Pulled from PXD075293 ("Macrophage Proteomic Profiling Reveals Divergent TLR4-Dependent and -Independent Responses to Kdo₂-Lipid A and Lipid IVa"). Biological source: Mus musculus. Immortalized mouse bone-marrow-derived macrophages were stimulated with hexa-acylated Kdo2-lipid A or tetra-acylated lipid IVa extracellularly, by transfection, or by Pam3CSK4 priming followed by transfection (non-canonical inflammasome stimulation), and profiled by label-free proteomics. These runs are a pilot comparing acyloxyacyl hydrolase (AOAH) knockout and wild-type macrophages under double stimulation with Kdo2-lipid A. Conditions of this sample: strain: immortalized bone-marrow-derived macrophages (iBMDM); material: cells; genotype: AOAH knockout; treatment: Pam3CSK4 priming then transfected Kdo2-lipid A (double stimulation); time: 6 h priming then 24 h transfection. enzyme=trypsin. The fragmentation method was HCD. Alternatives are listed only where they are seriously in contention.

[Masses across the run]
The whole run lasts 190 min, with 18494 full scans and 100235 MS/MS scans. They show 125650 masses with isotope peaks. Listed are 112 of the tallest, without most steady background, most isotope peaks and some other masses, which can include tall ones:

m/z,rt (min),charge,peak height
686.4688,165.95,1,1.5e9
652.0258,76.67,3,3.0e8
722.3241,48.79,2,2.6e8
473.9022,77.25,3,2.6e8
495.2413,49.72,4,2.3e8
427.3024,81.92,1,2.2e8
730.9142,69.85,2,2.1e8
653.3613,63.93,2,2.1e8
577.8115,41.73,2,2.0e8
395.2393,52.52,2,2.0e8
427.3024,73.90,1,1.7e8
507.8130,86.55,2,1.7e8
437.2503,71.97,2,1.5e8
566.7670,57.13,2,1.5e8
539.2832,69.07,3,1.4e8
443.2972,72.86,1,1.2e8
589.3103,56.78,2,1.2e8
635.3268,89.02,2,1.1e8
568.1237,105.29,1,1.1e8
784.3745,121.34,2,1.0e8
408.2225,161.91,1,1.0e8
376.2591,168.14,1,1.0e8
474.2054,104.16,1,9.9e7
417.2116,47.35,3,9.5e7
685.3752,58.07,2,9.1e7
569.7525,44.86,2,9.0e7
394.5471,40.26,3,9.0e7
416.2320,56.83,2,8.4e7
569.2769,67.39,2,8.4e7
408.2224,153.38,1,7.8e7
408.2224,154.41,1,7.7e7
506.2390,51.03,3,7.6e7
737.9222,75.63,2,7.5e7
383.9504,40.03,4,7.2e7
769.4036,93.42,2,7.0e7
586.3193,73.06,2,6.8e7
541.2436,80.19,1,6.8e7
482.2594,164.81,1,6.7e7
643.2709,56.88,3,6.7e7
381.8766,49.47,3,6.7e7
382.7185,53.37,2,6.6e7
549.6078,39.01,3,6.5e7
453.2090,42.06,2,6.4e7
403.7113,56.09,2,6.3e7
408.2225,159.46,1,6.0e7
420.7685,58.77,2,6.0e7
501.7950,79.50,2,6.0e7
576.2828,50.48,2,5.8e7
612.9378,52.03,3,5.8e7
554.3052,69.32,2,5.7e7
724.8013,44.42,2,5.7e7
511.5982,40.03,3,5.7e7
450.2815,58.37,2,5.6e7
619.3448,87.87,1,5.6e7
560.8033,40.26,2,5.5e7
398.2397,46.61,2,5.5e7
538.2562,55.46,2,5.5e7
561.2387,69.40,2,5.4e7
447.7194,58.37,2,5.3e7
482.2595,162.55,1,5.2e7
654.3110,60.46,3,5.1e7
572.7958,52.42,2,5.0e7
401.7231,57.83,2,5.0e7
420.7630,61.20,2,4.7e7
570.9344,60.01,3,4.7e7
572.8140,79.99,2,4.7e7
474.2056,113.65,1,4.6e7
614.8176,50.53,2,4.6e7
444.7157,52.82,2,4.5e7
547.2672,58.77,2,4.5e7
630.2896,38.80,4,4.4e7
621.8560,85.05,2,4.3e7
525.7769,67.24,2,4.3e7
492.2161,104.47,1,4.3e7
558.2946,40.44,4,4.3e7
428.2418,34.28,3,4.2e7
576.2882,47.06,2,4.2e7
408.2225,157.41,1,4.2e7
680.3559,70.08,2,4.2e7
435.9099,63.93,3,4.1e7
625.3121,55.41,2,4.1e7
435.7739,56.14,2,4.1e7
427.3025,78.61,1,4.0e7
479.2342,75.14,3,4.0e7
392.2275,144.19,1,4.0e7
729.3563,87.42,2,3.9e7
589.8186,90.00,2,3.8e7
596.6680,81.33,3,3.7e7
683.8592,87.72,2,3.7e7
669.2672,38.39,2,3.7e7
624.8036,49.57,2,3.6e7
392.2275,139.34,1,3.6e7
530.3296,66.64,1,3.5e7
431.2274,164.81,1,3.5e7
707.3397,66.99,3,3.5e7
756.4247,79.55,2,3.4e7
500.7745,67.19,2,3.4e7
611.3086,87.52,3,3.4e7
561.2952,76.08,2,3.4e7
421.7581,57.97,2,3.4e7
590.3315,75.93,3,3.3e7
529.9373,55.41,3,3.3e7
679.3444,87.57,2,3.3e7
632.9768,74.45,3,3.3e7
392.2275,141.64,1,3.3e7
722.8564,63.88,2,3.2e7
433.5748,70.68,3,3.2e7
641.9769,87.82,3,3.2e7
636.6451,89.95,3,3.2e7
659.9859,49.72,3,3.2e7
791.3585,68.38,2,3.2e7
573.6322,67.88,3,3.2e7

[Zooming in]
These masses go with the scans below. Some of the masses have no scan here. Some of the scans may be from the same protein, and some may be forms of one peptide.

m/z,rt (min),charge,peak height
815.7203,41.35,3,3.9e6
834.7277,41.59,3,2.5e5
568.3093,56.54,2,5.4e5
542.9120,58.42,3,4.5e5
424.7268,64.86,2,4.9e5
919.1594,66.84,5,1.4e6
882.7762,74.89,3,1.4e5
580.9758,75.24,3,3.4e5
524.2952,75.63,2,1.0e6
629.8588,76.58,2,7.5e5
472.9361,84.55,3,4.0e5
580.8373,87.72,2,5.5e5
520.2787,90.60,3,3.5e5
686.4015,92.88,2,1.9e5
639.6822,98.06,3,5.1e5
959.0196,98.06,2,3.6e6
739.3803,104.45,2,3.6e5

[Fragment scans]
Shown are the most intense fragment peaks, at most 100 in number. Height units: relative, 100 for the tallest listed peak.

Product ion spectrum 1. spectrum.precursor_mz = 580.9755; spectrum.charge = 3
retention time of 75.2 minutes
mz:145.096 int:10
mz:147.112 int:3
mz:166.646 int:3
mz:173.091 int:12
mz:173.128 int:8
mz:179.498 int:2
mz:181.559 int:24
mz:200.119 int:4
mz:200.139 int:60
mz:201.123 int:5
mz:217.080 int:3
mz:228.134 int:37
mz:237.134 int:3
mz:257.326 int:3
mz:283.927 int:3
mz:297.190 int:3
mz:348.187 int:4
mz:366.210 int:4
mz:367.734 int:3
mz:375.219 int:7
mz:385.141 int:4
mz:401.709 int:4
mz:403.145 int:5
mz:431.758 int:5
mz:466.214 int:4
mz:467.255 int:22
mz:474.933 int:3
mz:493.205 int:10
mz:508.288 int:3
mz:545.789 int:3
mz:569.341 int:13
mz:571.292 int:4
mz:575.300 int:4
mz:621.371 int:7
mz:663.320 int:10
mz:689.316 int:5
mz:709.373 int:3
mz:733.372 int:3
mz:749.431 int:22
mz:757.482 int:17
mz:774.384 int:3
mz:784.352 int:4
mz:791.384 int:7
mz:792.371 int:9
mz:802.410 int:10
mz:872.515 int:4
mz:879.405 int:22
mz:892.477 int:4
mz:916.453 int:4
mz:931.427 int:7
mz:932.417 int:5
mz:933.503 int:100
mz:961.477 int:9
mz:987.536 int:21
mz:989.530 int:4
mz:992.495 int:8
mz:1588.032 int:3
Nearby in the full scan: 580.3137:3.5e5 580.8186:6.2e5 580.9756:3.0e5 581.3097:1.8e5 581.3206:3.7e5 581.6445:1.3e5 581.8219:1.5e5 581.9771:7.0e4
Proposed peptide: VHGLTLQISEDSLSNK, firm
Ions assigned:
- y1, 147.112
- b2, 237.134
- y3, 348.187
- b7-H2O 2+, 366.210
- b7 2+, 375.219
- b8 2+, 431.758
- b5, 508.288
- parent-NH3 3+, 575.300
- b6, 621.371
- b7, 749.431
- y7, 792.371
- y8, 879.405
- y9, 992.495

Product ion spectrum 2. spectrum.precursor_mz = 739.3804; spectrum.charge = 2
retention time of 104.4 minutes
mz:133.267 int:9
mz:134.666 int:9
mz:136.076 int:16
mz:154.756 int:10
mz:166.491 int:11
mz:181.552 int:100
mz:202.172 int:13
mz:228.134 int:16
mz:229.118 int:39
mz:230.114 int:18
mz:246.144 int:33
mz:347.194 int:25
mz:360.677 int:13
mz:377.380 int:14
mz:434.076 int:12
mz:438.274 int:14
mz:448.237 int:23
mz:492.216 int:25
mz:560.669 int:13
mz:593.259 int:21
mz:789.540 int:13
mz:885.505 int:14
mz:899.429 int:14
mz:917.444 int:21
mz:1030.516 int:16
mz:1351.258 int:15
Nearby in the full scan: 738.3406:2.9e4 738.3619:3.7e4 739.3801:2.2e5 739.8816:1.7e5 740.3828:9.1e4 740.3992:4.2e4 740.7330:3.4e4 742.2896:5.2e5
Proposed peptide: GSYGDLGGPIITTQV, good
Ions assigned:
- Y immonium, 136.076
- y2-H2O, 228.134
- y2-NH3, 229.118
- int(TQ), 230.114
- y2, 246.144
- y3, 347.194
- y4, 448.237
- b6, 593.259
- y9, 885.505
- b10-H2O, 899.429
- b10, 917.444
- b11, 1030.516

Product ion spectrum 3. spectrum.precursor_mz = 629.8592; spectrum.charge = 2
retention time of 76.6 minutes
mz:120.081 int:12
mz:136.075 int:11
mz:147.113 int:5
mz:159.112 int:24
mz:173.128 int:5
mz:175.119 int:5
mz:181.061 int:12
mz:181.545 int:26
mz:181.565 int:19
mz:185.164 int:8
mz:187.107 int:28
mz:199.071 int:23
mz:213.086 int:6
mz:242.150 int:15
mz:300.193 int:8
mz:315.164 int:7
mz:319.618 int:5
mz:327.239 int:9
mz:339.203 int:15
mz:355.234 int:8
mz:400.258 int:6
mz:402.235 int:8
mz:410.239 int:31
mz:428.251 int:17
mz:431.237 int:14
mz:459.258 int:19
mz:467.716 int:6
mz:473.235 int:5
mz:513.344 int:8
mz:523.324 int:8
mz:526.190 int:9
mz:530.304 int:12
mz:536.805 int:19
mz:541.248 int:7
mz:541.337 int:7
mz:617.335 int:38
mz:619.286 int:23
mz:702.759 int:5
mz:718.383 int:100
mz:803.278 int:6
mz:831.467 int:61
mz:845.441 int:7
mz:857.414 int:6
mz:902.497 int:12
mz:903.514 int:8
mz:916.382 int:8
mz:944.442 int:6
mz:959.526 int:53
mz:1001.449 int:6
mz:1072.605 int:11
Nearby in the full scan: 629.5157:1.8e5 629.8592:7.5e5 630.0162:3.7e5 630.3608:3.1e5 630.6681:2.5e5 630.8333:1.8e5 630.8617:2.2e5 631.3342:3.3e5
Proposed peptide: SVLGAITSVQQR, firm
Ions assigned:
- a2, 159.112
- y1, 175.119
- b2, 187.107
- int(LGA), 242.150
- b3, 300.193
- int(SVQ), 315.164
- b4-H2O, 339.203
- int(LGAI), 355.234
- a5, 400.258
- b5-H2O, 410.239
- b5, 428.251
- y3, 431.237
- b6-H2O, 523.324
- y4, 530.304
- y10 2+, 536.805
- b6, 541.337
- y5, 617.335
- y6, 718.383
- y7, 831.467
- y8, 902.497
- y9, 959.526
- y10, 1072.605

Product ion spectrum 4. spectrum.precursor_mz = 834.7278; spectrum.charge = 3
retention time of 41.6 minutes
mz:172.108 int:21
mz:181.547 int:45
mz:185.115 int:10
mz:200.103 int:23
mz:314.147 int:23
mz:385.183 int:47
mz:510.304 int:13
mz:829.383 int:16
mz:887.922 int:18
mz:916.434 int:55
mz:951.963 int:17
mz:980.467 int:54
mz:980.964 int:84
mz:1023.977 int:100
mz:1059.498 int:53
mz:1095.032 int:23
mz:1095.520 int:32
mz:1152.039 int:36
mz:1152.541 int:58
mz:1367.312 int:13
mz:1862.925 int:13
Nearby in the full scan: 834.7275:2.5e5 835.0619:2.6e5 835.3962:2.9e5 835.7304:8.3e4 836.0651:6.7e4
Proposed peptide: [Carbamidomethyl]-AANAASGAGGSSAAAGSRPGDGGSLGSGAR, speculative
Ions assigned:
- a2, 172.108
- b2, 200.103
- b3, 314.147
- b4, 385.183
- y21 2+, 887.922
- y22 2+, 916.434
- y23 2+, 951.963
- y24 2+, 980.467
- y24 2+ M+1, 980.964
- y25 2+, 1023.977
- y26 2+, 1059.498
- y27 2+, 1095.032
- y28 2+, 1152.039
- y28 2+ M+1, 1152.541

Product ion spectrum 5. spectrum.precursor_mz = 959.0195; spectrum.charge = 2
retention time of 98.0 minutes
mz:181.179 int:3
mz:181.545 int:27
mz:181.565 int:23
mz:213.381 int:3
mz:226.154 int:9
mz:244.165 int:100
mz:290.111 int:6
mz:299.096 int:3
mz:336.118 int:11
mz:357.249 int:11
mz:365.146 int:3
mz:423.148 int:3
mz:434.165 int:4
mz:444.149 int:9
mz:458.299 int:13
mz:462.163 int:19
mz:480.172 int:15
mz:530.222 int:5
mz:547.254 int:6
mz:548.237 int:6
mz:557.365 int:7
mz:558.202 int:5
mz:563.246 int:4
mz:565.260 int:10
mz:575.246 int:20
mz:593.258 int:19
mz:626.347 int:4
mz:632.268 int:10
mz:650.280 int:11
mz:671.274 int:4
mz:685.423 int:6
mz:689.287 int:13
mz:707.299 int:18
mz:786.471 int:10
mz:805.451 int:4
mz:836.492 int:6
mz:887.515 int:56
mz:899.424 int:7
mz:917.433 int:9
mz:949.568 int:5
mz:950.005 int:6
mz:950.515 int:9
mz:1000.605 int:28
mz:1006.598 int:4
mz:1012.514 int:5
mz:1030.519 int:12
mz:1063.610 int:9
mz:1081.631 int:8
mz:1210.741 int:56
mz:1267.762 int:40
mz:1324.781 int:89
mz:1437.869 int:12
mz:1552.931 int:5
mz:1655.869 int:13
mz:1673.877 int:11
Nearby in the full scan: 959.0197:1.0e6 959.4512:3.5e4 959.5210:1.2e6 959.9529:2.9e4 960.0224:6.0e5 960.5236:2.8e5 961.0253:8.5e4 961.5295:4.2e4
Against scan 2, this peptide measures about 439.28 Da heavier. The peaks in common include scan 2's b6, b10 and b11. Shifted by that mass: scan 2's y2 to 685.423 (y6 here), y3 to 786.471 (y7 here), y4 to 887.515 (y8 here), y9 to 1324.781 (y13 here).
Proposed peptide: GSYGDLGGPIITTQVTIPK, firm
Ions assigned:
- y2-H2O, 226.154
- y2, 244.165
- b3-H2O, 290.111
- int(YGD), 336.118
- y3, 357.249
- b4, 365.146
- int(SYGD), 423.148
- y4, 458.299
- b5-H2O, 462.163
- b5, 480.172
- y5, 557.365
- a6, 565.260
- b6-H2O, 575.246
- b6, 593.258
- b7-H2O, 632.268
- b7, 650.280
- y6, 685.423
- b8-H2O, 689.287
- b8, 707.299
- y7, 786.471
- y8, 887.515
- b10-H2O, 899.424
- b10, 917.433
- parent-H2O 2+, 950.005
- parent-NH3 2+, 950.515
- y9, 1000.605
- b11-H2O, 1012.514
- b11, 1030.519
- y11, 1210.741
- y12, 1267.762
- y13, 1324.781
- y14, 1437.869
- b17-H2O, 1655.869
- b17, 1673.877

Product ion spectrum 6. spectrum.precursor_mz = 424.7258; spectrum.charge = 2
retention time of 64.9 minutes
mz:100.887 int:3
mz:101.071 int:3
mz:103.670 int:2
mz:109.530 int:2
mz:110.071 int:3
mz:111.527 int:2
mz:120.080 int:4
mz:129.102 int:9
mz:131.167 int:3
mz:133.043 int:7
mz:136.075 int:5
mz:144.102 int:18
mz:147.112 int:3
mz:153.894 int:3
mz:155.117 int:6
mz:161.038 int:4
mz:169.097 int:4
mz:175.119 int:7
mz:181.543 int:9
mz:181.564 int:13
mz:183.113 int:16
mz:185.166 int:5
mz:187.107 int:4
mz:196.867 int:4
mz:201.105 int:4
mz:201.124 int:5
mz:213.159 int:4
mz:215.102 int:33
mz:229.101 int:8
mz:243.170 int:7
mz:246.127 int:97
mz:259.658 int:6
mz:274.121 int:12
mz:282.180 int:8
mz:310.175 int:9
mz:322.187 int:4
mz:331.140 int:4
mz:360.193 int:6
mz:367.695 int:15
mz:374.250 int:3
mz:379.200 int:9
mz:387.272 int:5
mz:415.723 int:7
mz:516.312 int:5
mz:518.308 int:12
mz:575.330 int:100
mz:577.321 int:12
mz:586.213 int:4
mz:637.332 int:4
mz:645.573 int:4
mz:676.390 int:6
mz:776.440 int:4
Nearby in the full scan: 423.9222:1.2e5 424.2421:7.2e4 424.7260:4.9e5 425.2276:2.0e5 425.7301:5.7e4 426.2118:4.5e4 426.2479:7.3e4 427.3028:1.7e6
Proposed peptide: C[Carbamidomethyl]IGPVFR, fair
Ions assigned:
- F immonium, 120.080
- a1, 133.043
- y1, 175.119
- a2, 246.127
- y4 2+, 259.658
- b2, 274.121
- y2, 322.187
- b3, 331.140
- parent-H2O 2+, 415.723
- y4, 518.308
- y5, 575.330

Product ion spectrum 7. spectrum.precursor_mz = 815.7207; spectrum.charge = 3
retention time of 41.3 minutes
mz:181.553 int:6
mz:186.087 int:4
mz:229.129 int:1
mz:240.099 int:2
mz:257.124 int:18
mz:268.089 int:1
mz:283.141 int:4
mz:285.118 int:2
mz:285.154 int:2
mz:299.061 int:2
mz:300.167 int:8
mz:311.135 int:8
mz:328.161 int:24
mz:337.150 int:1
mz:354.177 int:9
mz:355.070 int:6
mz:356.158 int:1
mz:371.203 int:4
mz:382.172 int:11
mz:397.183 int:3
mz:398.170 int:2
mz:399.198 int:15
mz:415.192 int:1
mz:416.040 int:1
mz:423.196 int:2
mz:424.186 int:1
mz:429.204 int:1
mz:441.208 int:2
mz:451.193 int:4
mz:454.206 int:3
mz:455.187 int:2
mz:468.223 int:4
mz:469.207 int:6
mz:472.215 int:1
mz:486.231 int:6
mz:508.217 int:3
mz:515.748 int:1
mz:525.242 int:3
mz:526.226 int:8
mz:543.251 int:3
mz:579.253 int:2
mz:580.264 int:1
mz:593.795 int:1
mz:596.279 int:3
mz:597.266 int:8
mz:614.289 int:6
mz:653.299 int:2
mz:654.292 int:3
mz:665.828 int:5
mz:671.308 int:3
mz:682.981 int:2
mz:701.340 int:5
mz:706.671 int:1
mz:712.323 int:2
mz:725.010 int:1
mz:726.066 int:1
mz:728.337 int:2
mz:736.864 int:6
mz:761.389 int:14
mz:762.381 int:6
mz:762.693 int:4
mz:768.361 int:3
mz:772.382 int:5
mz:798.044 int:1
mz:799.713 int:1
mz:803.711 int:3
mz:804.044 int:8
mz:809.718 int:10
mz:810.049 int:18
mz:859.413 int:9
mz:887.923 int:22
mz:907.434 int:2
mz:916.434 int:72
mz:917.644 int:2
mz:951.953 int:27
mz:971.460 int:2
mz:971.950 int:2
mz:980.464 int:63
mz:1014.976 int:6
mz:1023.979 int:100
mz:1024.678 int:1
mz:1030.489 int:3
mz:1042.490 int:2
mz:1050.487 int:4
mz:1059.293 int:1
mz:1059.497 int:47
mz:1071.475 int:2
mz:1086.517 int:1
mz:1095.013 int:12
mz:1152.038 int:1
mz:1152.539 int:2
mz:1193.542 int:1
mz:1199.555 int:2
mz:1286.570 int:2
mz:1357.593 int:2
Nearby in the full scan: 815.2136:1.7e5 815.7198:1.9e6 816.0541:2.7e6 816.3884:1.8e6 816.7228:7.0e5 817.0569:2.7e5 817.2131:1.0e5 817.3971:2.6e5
Proposed peptide: AANAASGAGGSSAAAGSRPGDGGSLGSGAR, firm
Ions assigned:
- int(AN), 186.087
- a3, 229.129
- b3-NH3, 240.099
- b3, 257.124
- a4, 300.167
- b4-NH3, 311.135
- b4, 328.161
- a5, 371.203
- b5-NH3, 382.172
- b5, 399.198
- b6-H2O, 468.223
- b6-NH3, 469.207
- b6, 486.231
- y12 2+, 515.748
- b7-H2O, 525.242
- b7-NH3, 526.226
- b7, 543.251
- y13 2+, 593.795
- b8-H2O, 596.279
- b8-NH3, 597.266
- b8, 614.289
- b9-H2O, 653.299
- y15 2+, 665.828
- b9, 671.308
- y16 2+, 701.340
- b10, 728.337
- y17 2+, 736.864
- y9, 761.389
- y28 3+, 768.361
- y18 2+, 772.382
- parent-H2O 3+, 809.718
- parent-NH3 3+, 810.049
- y20 2+, 859.413
- y21 2+, 887.923
- y22-H2O 2+, 907.434
- y22 2+, 916.434
- y23 2+, 951.953
- y24-H2O 2+, 971.460
- y24-NH3 2+, 971.950
- y24 2+, 980.464
- y25-H2O 2+, 1014.976
- y25 2+, 1023.979
- y12, 1030.489
- y26-H2O 2+, 1050.487
- y26 2+, 1059.497
- y27 2+, 1095.013
- y28 2+, 1152.038
- y28 2+ M+1, 1152.539

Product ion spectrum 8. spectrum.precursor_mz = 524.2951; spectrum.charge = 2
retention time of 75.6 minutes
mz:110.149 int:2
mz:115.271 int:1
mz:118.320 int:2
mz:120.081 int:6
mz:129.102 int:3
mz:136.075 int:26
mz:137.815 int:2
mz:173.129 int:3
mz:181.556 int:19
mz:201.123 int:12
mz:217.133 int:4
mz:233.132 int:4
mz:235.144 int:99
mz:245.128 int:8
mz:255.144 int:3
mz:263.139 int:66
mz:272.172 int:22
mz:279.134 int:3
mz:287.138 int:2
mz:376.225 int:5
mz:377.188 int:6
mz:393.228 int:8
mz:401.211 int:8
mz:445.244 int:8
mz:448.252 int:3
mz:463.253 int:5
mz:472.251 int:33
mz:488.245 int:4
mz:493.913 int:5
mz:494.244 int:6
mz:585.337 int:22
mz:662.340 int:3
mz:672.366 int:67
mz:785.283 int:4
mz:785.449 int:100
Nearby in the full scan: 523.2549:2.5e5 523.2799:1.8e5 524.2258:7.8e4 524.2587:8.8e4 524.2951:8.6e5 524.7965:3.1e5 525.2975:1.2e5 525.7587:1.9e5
Proposed peptide: YVISLAEPR, firm
Ions assigned:
- Y immonium, 136.075
- int(IS-CO), 173.129
- int(IS), 201.123
- a2, 235.144
- b2-H2O, 245.128
- y2-NH3, 255.144
- b2, 263.139
- y2, 272.172
- b3, 376.225
- y7 2+, 393.228
- y3, 401.211
- b4-H2O, 445.244
- b4, 463.253
- y4, 472.251
- y5, 585.337
- y6, 672.366
- y7, 785.449

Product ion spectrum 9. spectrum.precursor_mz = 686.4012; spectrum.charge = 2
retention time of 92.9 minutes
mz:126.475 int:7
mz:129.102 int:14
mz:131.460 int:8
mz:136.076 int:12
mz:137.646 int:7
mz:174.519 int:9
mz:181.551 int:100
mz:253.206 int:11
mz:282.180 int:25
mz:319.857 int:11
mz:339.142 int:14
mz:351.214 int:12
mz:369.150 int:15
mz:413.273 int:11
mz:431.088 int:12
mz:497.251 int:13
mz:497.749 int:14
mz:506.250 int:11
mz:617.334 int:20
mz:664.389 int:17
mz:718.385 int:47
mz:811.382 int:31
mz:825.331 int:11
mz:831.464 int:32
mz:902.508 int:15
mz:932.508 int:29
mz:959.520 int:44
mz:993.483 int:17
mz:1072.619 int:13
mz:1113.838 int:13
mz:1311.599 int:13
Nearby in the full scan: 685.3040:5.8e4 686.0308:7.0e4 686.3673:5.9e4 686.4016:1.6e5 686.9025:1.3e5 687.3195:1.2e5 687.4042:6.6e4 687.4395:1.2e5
Compared with scan 3, this peptide measures about 113.08 Da heavier. Recurring here: scan 3's y5, y6, y7, y8, y9 and y10. Shifted by that mass: scan 3's b3 to 413.273 (b4 here).
Proposed peptide: LSVLGAITSVQQR, firm
Ions assigned:
- b3-H2O, 282.180
- b4, 413.273
- y5, 617.334
- y6, 718.385
- y7, 831.464
- y8, 902.508
- y9, 959.520
- y10, 1072.619

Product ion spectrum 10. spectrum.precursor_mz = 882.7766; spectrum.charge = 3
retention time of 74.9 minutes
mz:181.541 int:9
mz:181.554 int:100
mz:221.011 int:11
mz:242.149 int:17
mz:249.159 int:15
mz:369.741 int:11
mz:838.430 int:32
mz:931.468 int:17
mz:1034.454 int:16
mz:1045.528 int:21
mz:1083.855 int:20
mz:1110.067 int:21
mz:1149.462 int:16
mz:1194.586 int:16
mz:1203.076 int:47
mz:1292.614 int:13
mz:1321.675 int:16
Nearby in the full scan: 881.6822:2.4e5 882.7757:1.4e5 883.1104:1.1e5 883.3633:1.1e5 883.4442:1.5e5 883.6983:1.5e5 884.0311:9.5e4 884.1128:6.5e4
Proposed peptide: LQDAELDSVPKEPSSTVNTEVYPK, good
Ions assigned:
- b2, 242.149
- y15 2+, 838.430
- y17 2+, 931.468
- y19 2+, 1045.528
- y20 2+, 1110.067
- y22-NH3 2+, 1194.586
- y22 2+, 1203.076
- y12, 1321.675

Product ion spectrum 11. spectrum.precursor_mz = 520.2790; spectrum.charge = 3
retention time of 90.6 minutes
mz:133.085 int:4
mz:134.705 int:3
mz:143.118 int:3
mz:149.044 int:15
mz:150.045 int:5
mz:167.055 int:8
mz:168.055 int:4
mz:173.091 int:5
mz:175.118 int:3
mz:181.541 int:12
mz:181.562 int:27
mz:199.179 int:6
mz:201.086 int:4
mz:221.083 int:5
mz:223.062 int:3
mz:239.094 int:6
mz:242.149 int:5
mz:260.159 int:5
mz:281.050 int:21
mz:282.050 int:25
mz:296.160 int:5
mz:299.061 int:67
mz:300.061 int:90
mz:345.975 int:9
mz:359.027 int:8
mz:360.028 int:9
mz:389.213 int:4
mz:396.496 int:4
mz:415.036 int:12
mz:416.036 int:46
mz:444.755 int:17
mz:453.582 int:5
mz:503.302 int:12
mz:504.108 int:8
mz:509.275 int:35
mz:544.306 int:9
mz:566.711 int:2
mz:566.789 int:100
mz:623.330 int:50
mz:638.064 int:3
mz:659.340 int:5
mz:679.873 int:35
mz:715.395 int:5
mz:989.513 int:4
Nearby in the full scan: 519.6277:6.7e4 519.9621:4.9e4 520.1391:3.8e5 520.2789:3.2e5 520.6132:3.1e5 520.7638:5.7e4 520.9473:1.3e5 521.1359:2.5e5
Proposed peptide: EALLDEARPLFER, firm
Ions assigned:
- a2, 173.091
- y1, 175.118
- b2, 201.086
- b3-H2O, 296.160
- y7 2+, 444.755
- y11 3+, 453.582
- y8 2+, 509.275
- y9 2+, 566.789
- y10 2+, 623.330
- y11 2+, 679.873
- y12 2+, 715.395

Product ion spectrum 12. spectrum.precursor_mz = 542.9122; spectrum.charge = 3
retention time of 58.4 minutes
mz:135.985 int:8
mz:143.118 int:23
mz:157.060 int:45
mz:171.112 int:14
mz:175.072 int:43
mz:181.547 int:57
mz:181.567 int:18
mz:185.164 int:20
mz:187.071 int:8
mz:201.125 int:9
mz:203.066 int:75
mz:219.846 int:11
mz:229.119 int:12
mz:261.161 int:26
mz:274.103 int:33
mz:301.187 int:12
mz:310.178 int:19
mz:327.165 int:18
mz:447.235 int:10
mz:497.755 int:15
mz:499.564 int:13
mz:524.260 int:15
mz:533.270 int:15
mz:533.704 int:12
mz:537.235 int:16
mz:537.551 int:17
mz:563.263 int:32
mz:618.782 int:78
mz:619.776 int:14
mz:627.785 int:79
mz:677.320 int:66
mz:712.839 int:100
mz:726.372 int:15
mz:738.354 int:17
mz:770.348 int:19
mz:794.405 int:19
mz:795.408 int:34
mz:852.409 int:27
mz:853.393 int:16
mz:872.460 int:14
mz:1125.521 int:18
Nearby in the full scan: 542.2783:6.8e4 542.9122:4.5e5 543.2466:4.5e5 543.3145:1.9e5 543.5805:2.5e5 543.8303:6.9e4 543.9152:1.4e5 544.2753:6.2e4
Proposed peptide: SDAVEC[Carbamidomethyl]LNYQHYK, firm
Ions assigned:
- int(AV-CO), 143.118
- int(AV), 171.112
- a2, 175.072
- int(DA), 187.071
- int(VE-CO), 201.125
- b2, 203.066
- int(VE), 229.119
- b3, 274.103
- y2, 310.178
- y3, 447.235
- parent-NH3 3+, 537.235
- y8 2+, 563.263
- y9-H2O 2+, 618.782
- y9 2+, 627.785
- y10 2+, 677.320
- y11 2+, 712.839
- y5, 738.354
- y12 2+, 770.348
- y6, 852.409
- y8, 1125.521

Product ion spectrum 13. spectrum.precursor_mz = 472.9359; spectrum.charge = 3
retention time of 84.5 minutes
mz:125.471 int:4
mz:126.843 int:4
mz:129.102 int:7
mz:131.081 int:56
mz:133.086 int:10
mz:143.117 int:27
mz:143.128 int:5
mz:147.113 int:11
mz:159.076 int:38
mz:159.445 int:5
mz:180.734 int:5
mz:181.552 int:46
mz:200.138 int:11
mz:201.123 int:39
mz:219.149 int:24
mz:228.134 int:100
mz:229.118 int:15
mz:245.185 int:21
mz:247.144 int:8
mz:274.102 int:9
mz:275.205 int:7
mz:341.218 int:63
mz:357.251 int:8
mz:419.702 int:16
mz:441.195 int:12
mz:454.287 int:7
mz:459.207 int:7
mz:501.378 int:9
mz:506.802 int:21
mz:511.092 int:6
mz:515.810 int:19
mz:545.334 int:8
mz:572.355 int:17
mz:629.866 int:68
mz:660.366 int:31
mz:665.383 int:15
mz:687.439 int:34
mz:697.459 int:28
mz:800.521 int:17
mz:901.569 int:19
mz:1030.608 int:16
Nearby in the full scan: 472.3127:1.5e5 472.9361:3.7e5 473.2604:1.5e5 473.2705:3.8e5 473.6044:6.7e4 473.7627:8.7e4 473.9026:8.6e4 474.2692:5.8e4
Proposed peptide: SADIETIGEILKK, firm
Ions assigned:
- y1-H2O, 129.102
- a2, 131.081
- y1, 147.113
- b2, 159.076
- int(DI-CO), 201.123
- int(DI), 229.118
- b3, 274.102
- y2, 275.205
- int(DIET), 459.207
- y4, 501.378
- y9-H2O 2+, 506.802
- y9 2+, 515.810
- y10 2+, 572.355
- y11 2+, 629.866
- y12 2+, 665.383
- y6, 687.439
- y7, 800.521
- y8, 901.569
- y9, 1030.608

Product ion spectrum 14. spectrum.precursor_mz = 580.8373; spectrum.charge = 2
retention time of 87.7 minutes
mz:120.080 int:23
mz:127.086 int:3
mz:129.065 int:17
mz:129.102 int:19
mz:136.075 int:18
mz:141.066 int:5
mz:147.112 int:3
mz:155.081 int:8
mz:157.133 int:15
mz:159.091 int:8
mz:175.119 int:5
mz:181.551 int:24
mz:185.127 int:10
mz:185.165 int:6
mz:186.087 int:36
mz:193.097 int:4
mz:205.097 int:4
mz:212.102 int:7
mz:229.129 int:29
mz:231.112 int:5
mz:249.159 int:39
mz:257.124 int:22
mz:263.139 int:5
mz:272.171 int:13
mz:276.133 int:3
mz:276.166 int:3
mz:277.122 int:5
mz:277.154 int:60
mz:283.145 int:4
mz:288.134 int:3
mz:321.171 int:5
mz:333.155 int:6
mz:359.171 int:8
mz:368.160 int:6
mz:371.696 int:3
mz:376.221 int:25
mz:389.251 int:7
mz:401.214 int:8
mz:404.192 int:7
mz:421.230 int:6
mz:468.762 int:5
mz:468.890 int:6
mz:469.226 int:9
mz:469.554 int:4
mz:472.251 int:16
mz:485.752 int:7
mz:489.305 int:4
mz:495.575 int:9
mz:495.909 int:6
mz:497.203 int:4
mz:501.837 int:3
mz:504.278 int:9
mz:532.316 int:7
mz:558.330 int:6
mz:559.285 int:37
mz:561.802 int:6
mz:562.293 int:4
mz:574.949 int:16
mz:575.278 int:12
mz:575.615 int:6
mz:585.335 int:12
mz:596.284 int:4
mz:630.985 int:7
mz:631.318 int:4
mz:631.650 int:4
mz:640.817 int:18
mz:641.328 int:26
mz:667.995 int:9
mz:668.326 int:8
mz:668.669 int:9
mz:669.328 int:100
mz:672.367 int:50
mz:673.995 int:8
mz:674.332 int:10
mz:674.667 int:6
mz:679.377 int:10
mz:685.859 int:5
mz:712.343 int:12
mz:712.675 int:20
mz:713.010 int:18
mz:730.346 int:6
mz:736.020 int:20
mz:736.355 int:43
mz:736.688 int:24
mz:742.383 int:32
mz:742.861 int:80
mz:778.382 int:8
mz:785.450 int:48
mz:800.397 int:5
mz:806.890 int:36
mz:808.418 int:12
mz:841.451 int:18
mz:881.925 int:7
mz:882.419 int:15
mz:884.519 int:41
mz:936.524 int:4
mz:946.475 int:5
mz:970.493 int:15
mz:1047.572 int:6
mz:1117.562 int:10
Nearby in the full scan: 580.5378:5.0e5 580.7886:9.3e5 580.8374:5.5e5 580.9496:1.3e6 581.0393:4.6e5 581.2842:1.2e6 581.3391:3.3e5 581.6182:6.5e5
Relative to scan 8, the neutral mass is about 113.08 Da heavier. Shared peaks include scan 8's y2, y3, y4, y5, y6 and y7. Shifted by that mass: that scan's b2 to 376.221 (b3 here), b3 to 489.305 (b4 here).
Proposed peptide: IYVISLAEPR, firm
Ions assigned:
- Y immonium, 136.075
- y1, 175.119
- a2, 249.159
- y2, 272.171
- b2, 277.154
- b3, 376.221
- y3, 401.214
- y4, 472.251
- b4, 489.305
- b5-H2O, 558.330
- y5, 585.335
- y6, 672.367
- y7, 785.450
- y8, 884.519
- y9, 1047.572
Probably co-isolated: GAGAFGYFEVTHDITR, charge 3, m/z 580.95; its peaks: b2 129.065, b3 186.087, b4 257.124, y2 276.166, y3 389.251, b5 404.192, y4 504.278, y6 742.383, y7 841.451, y8 970.493, y9 1117.562

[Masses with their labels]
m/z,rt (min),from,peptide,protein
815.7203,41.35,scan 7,AANAASGAGGSSAAAGSRPGDGGSLGSGAR,Cdv3
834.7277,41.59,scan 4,[Carbamidomethyl]-AANAASGAGGSSAAAGSRPGDGGSLGSGAR (only a guess),"Cdv3, if the peptide is right"
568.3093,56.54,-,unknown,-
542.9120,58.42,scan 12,SDAVEC[Carbamidomethyl]LNYQHYK,Hnrnpk
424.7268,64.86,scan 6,C[Carbamidomethyl]IGPVFR (uncertain),"Dars1, if the peptide is right"
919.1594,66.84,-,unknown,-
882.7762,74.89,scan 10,LQDAELDSVPKEPSSTVNTEVYPK,Snap29
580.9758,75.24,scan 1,VHGLTLQISEDSLSNK,Mthfd1l
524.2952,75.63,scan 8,YVISLAEPR,Dars1
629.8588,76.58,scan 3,SVLGAITSVQQR,Etf1
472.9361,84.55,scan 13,SADIETIGEILKK,Hnrnpk
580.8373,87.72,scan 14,IYVISLAEPR,Dars1
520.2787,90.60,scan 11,EALLDEARPLFER,Dohh
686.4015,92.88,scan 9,LSVLGAITSVQQR,Etf1
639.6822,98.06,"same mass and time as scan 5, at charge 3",GSYGDLGGPIITTQVTIPK,Hnrnpk
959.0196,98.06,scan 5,GSYGDLGGPIITTQVTIPK,Hnrnpk
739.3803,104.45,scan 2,GSYGDLGGPIITTQV,Hnrnpk

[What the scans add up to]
- Scans 2, 5, 12 and 13: 4 peptides of Heterogeneous nuclear ribonucleoprotein K (Hnrnpk, P61979). These scans cover residues 91-103, 127-139 and 378-396 of its 463 residues.
- Scans 3 and 9: 2 peptides of Eukaryotic peptide chain release factor subunit 1 (Etf1, Q8BWY3). These scans cover residues 69-81 of its 437 residues.
- Scans 8 and 14: 2 peptides of Aspartate--tRNA ligase, cytoplasmic (Dars1, Q922B2). These scans cover residues 142-151 of its 501 residues. Scan 6 may belong here too.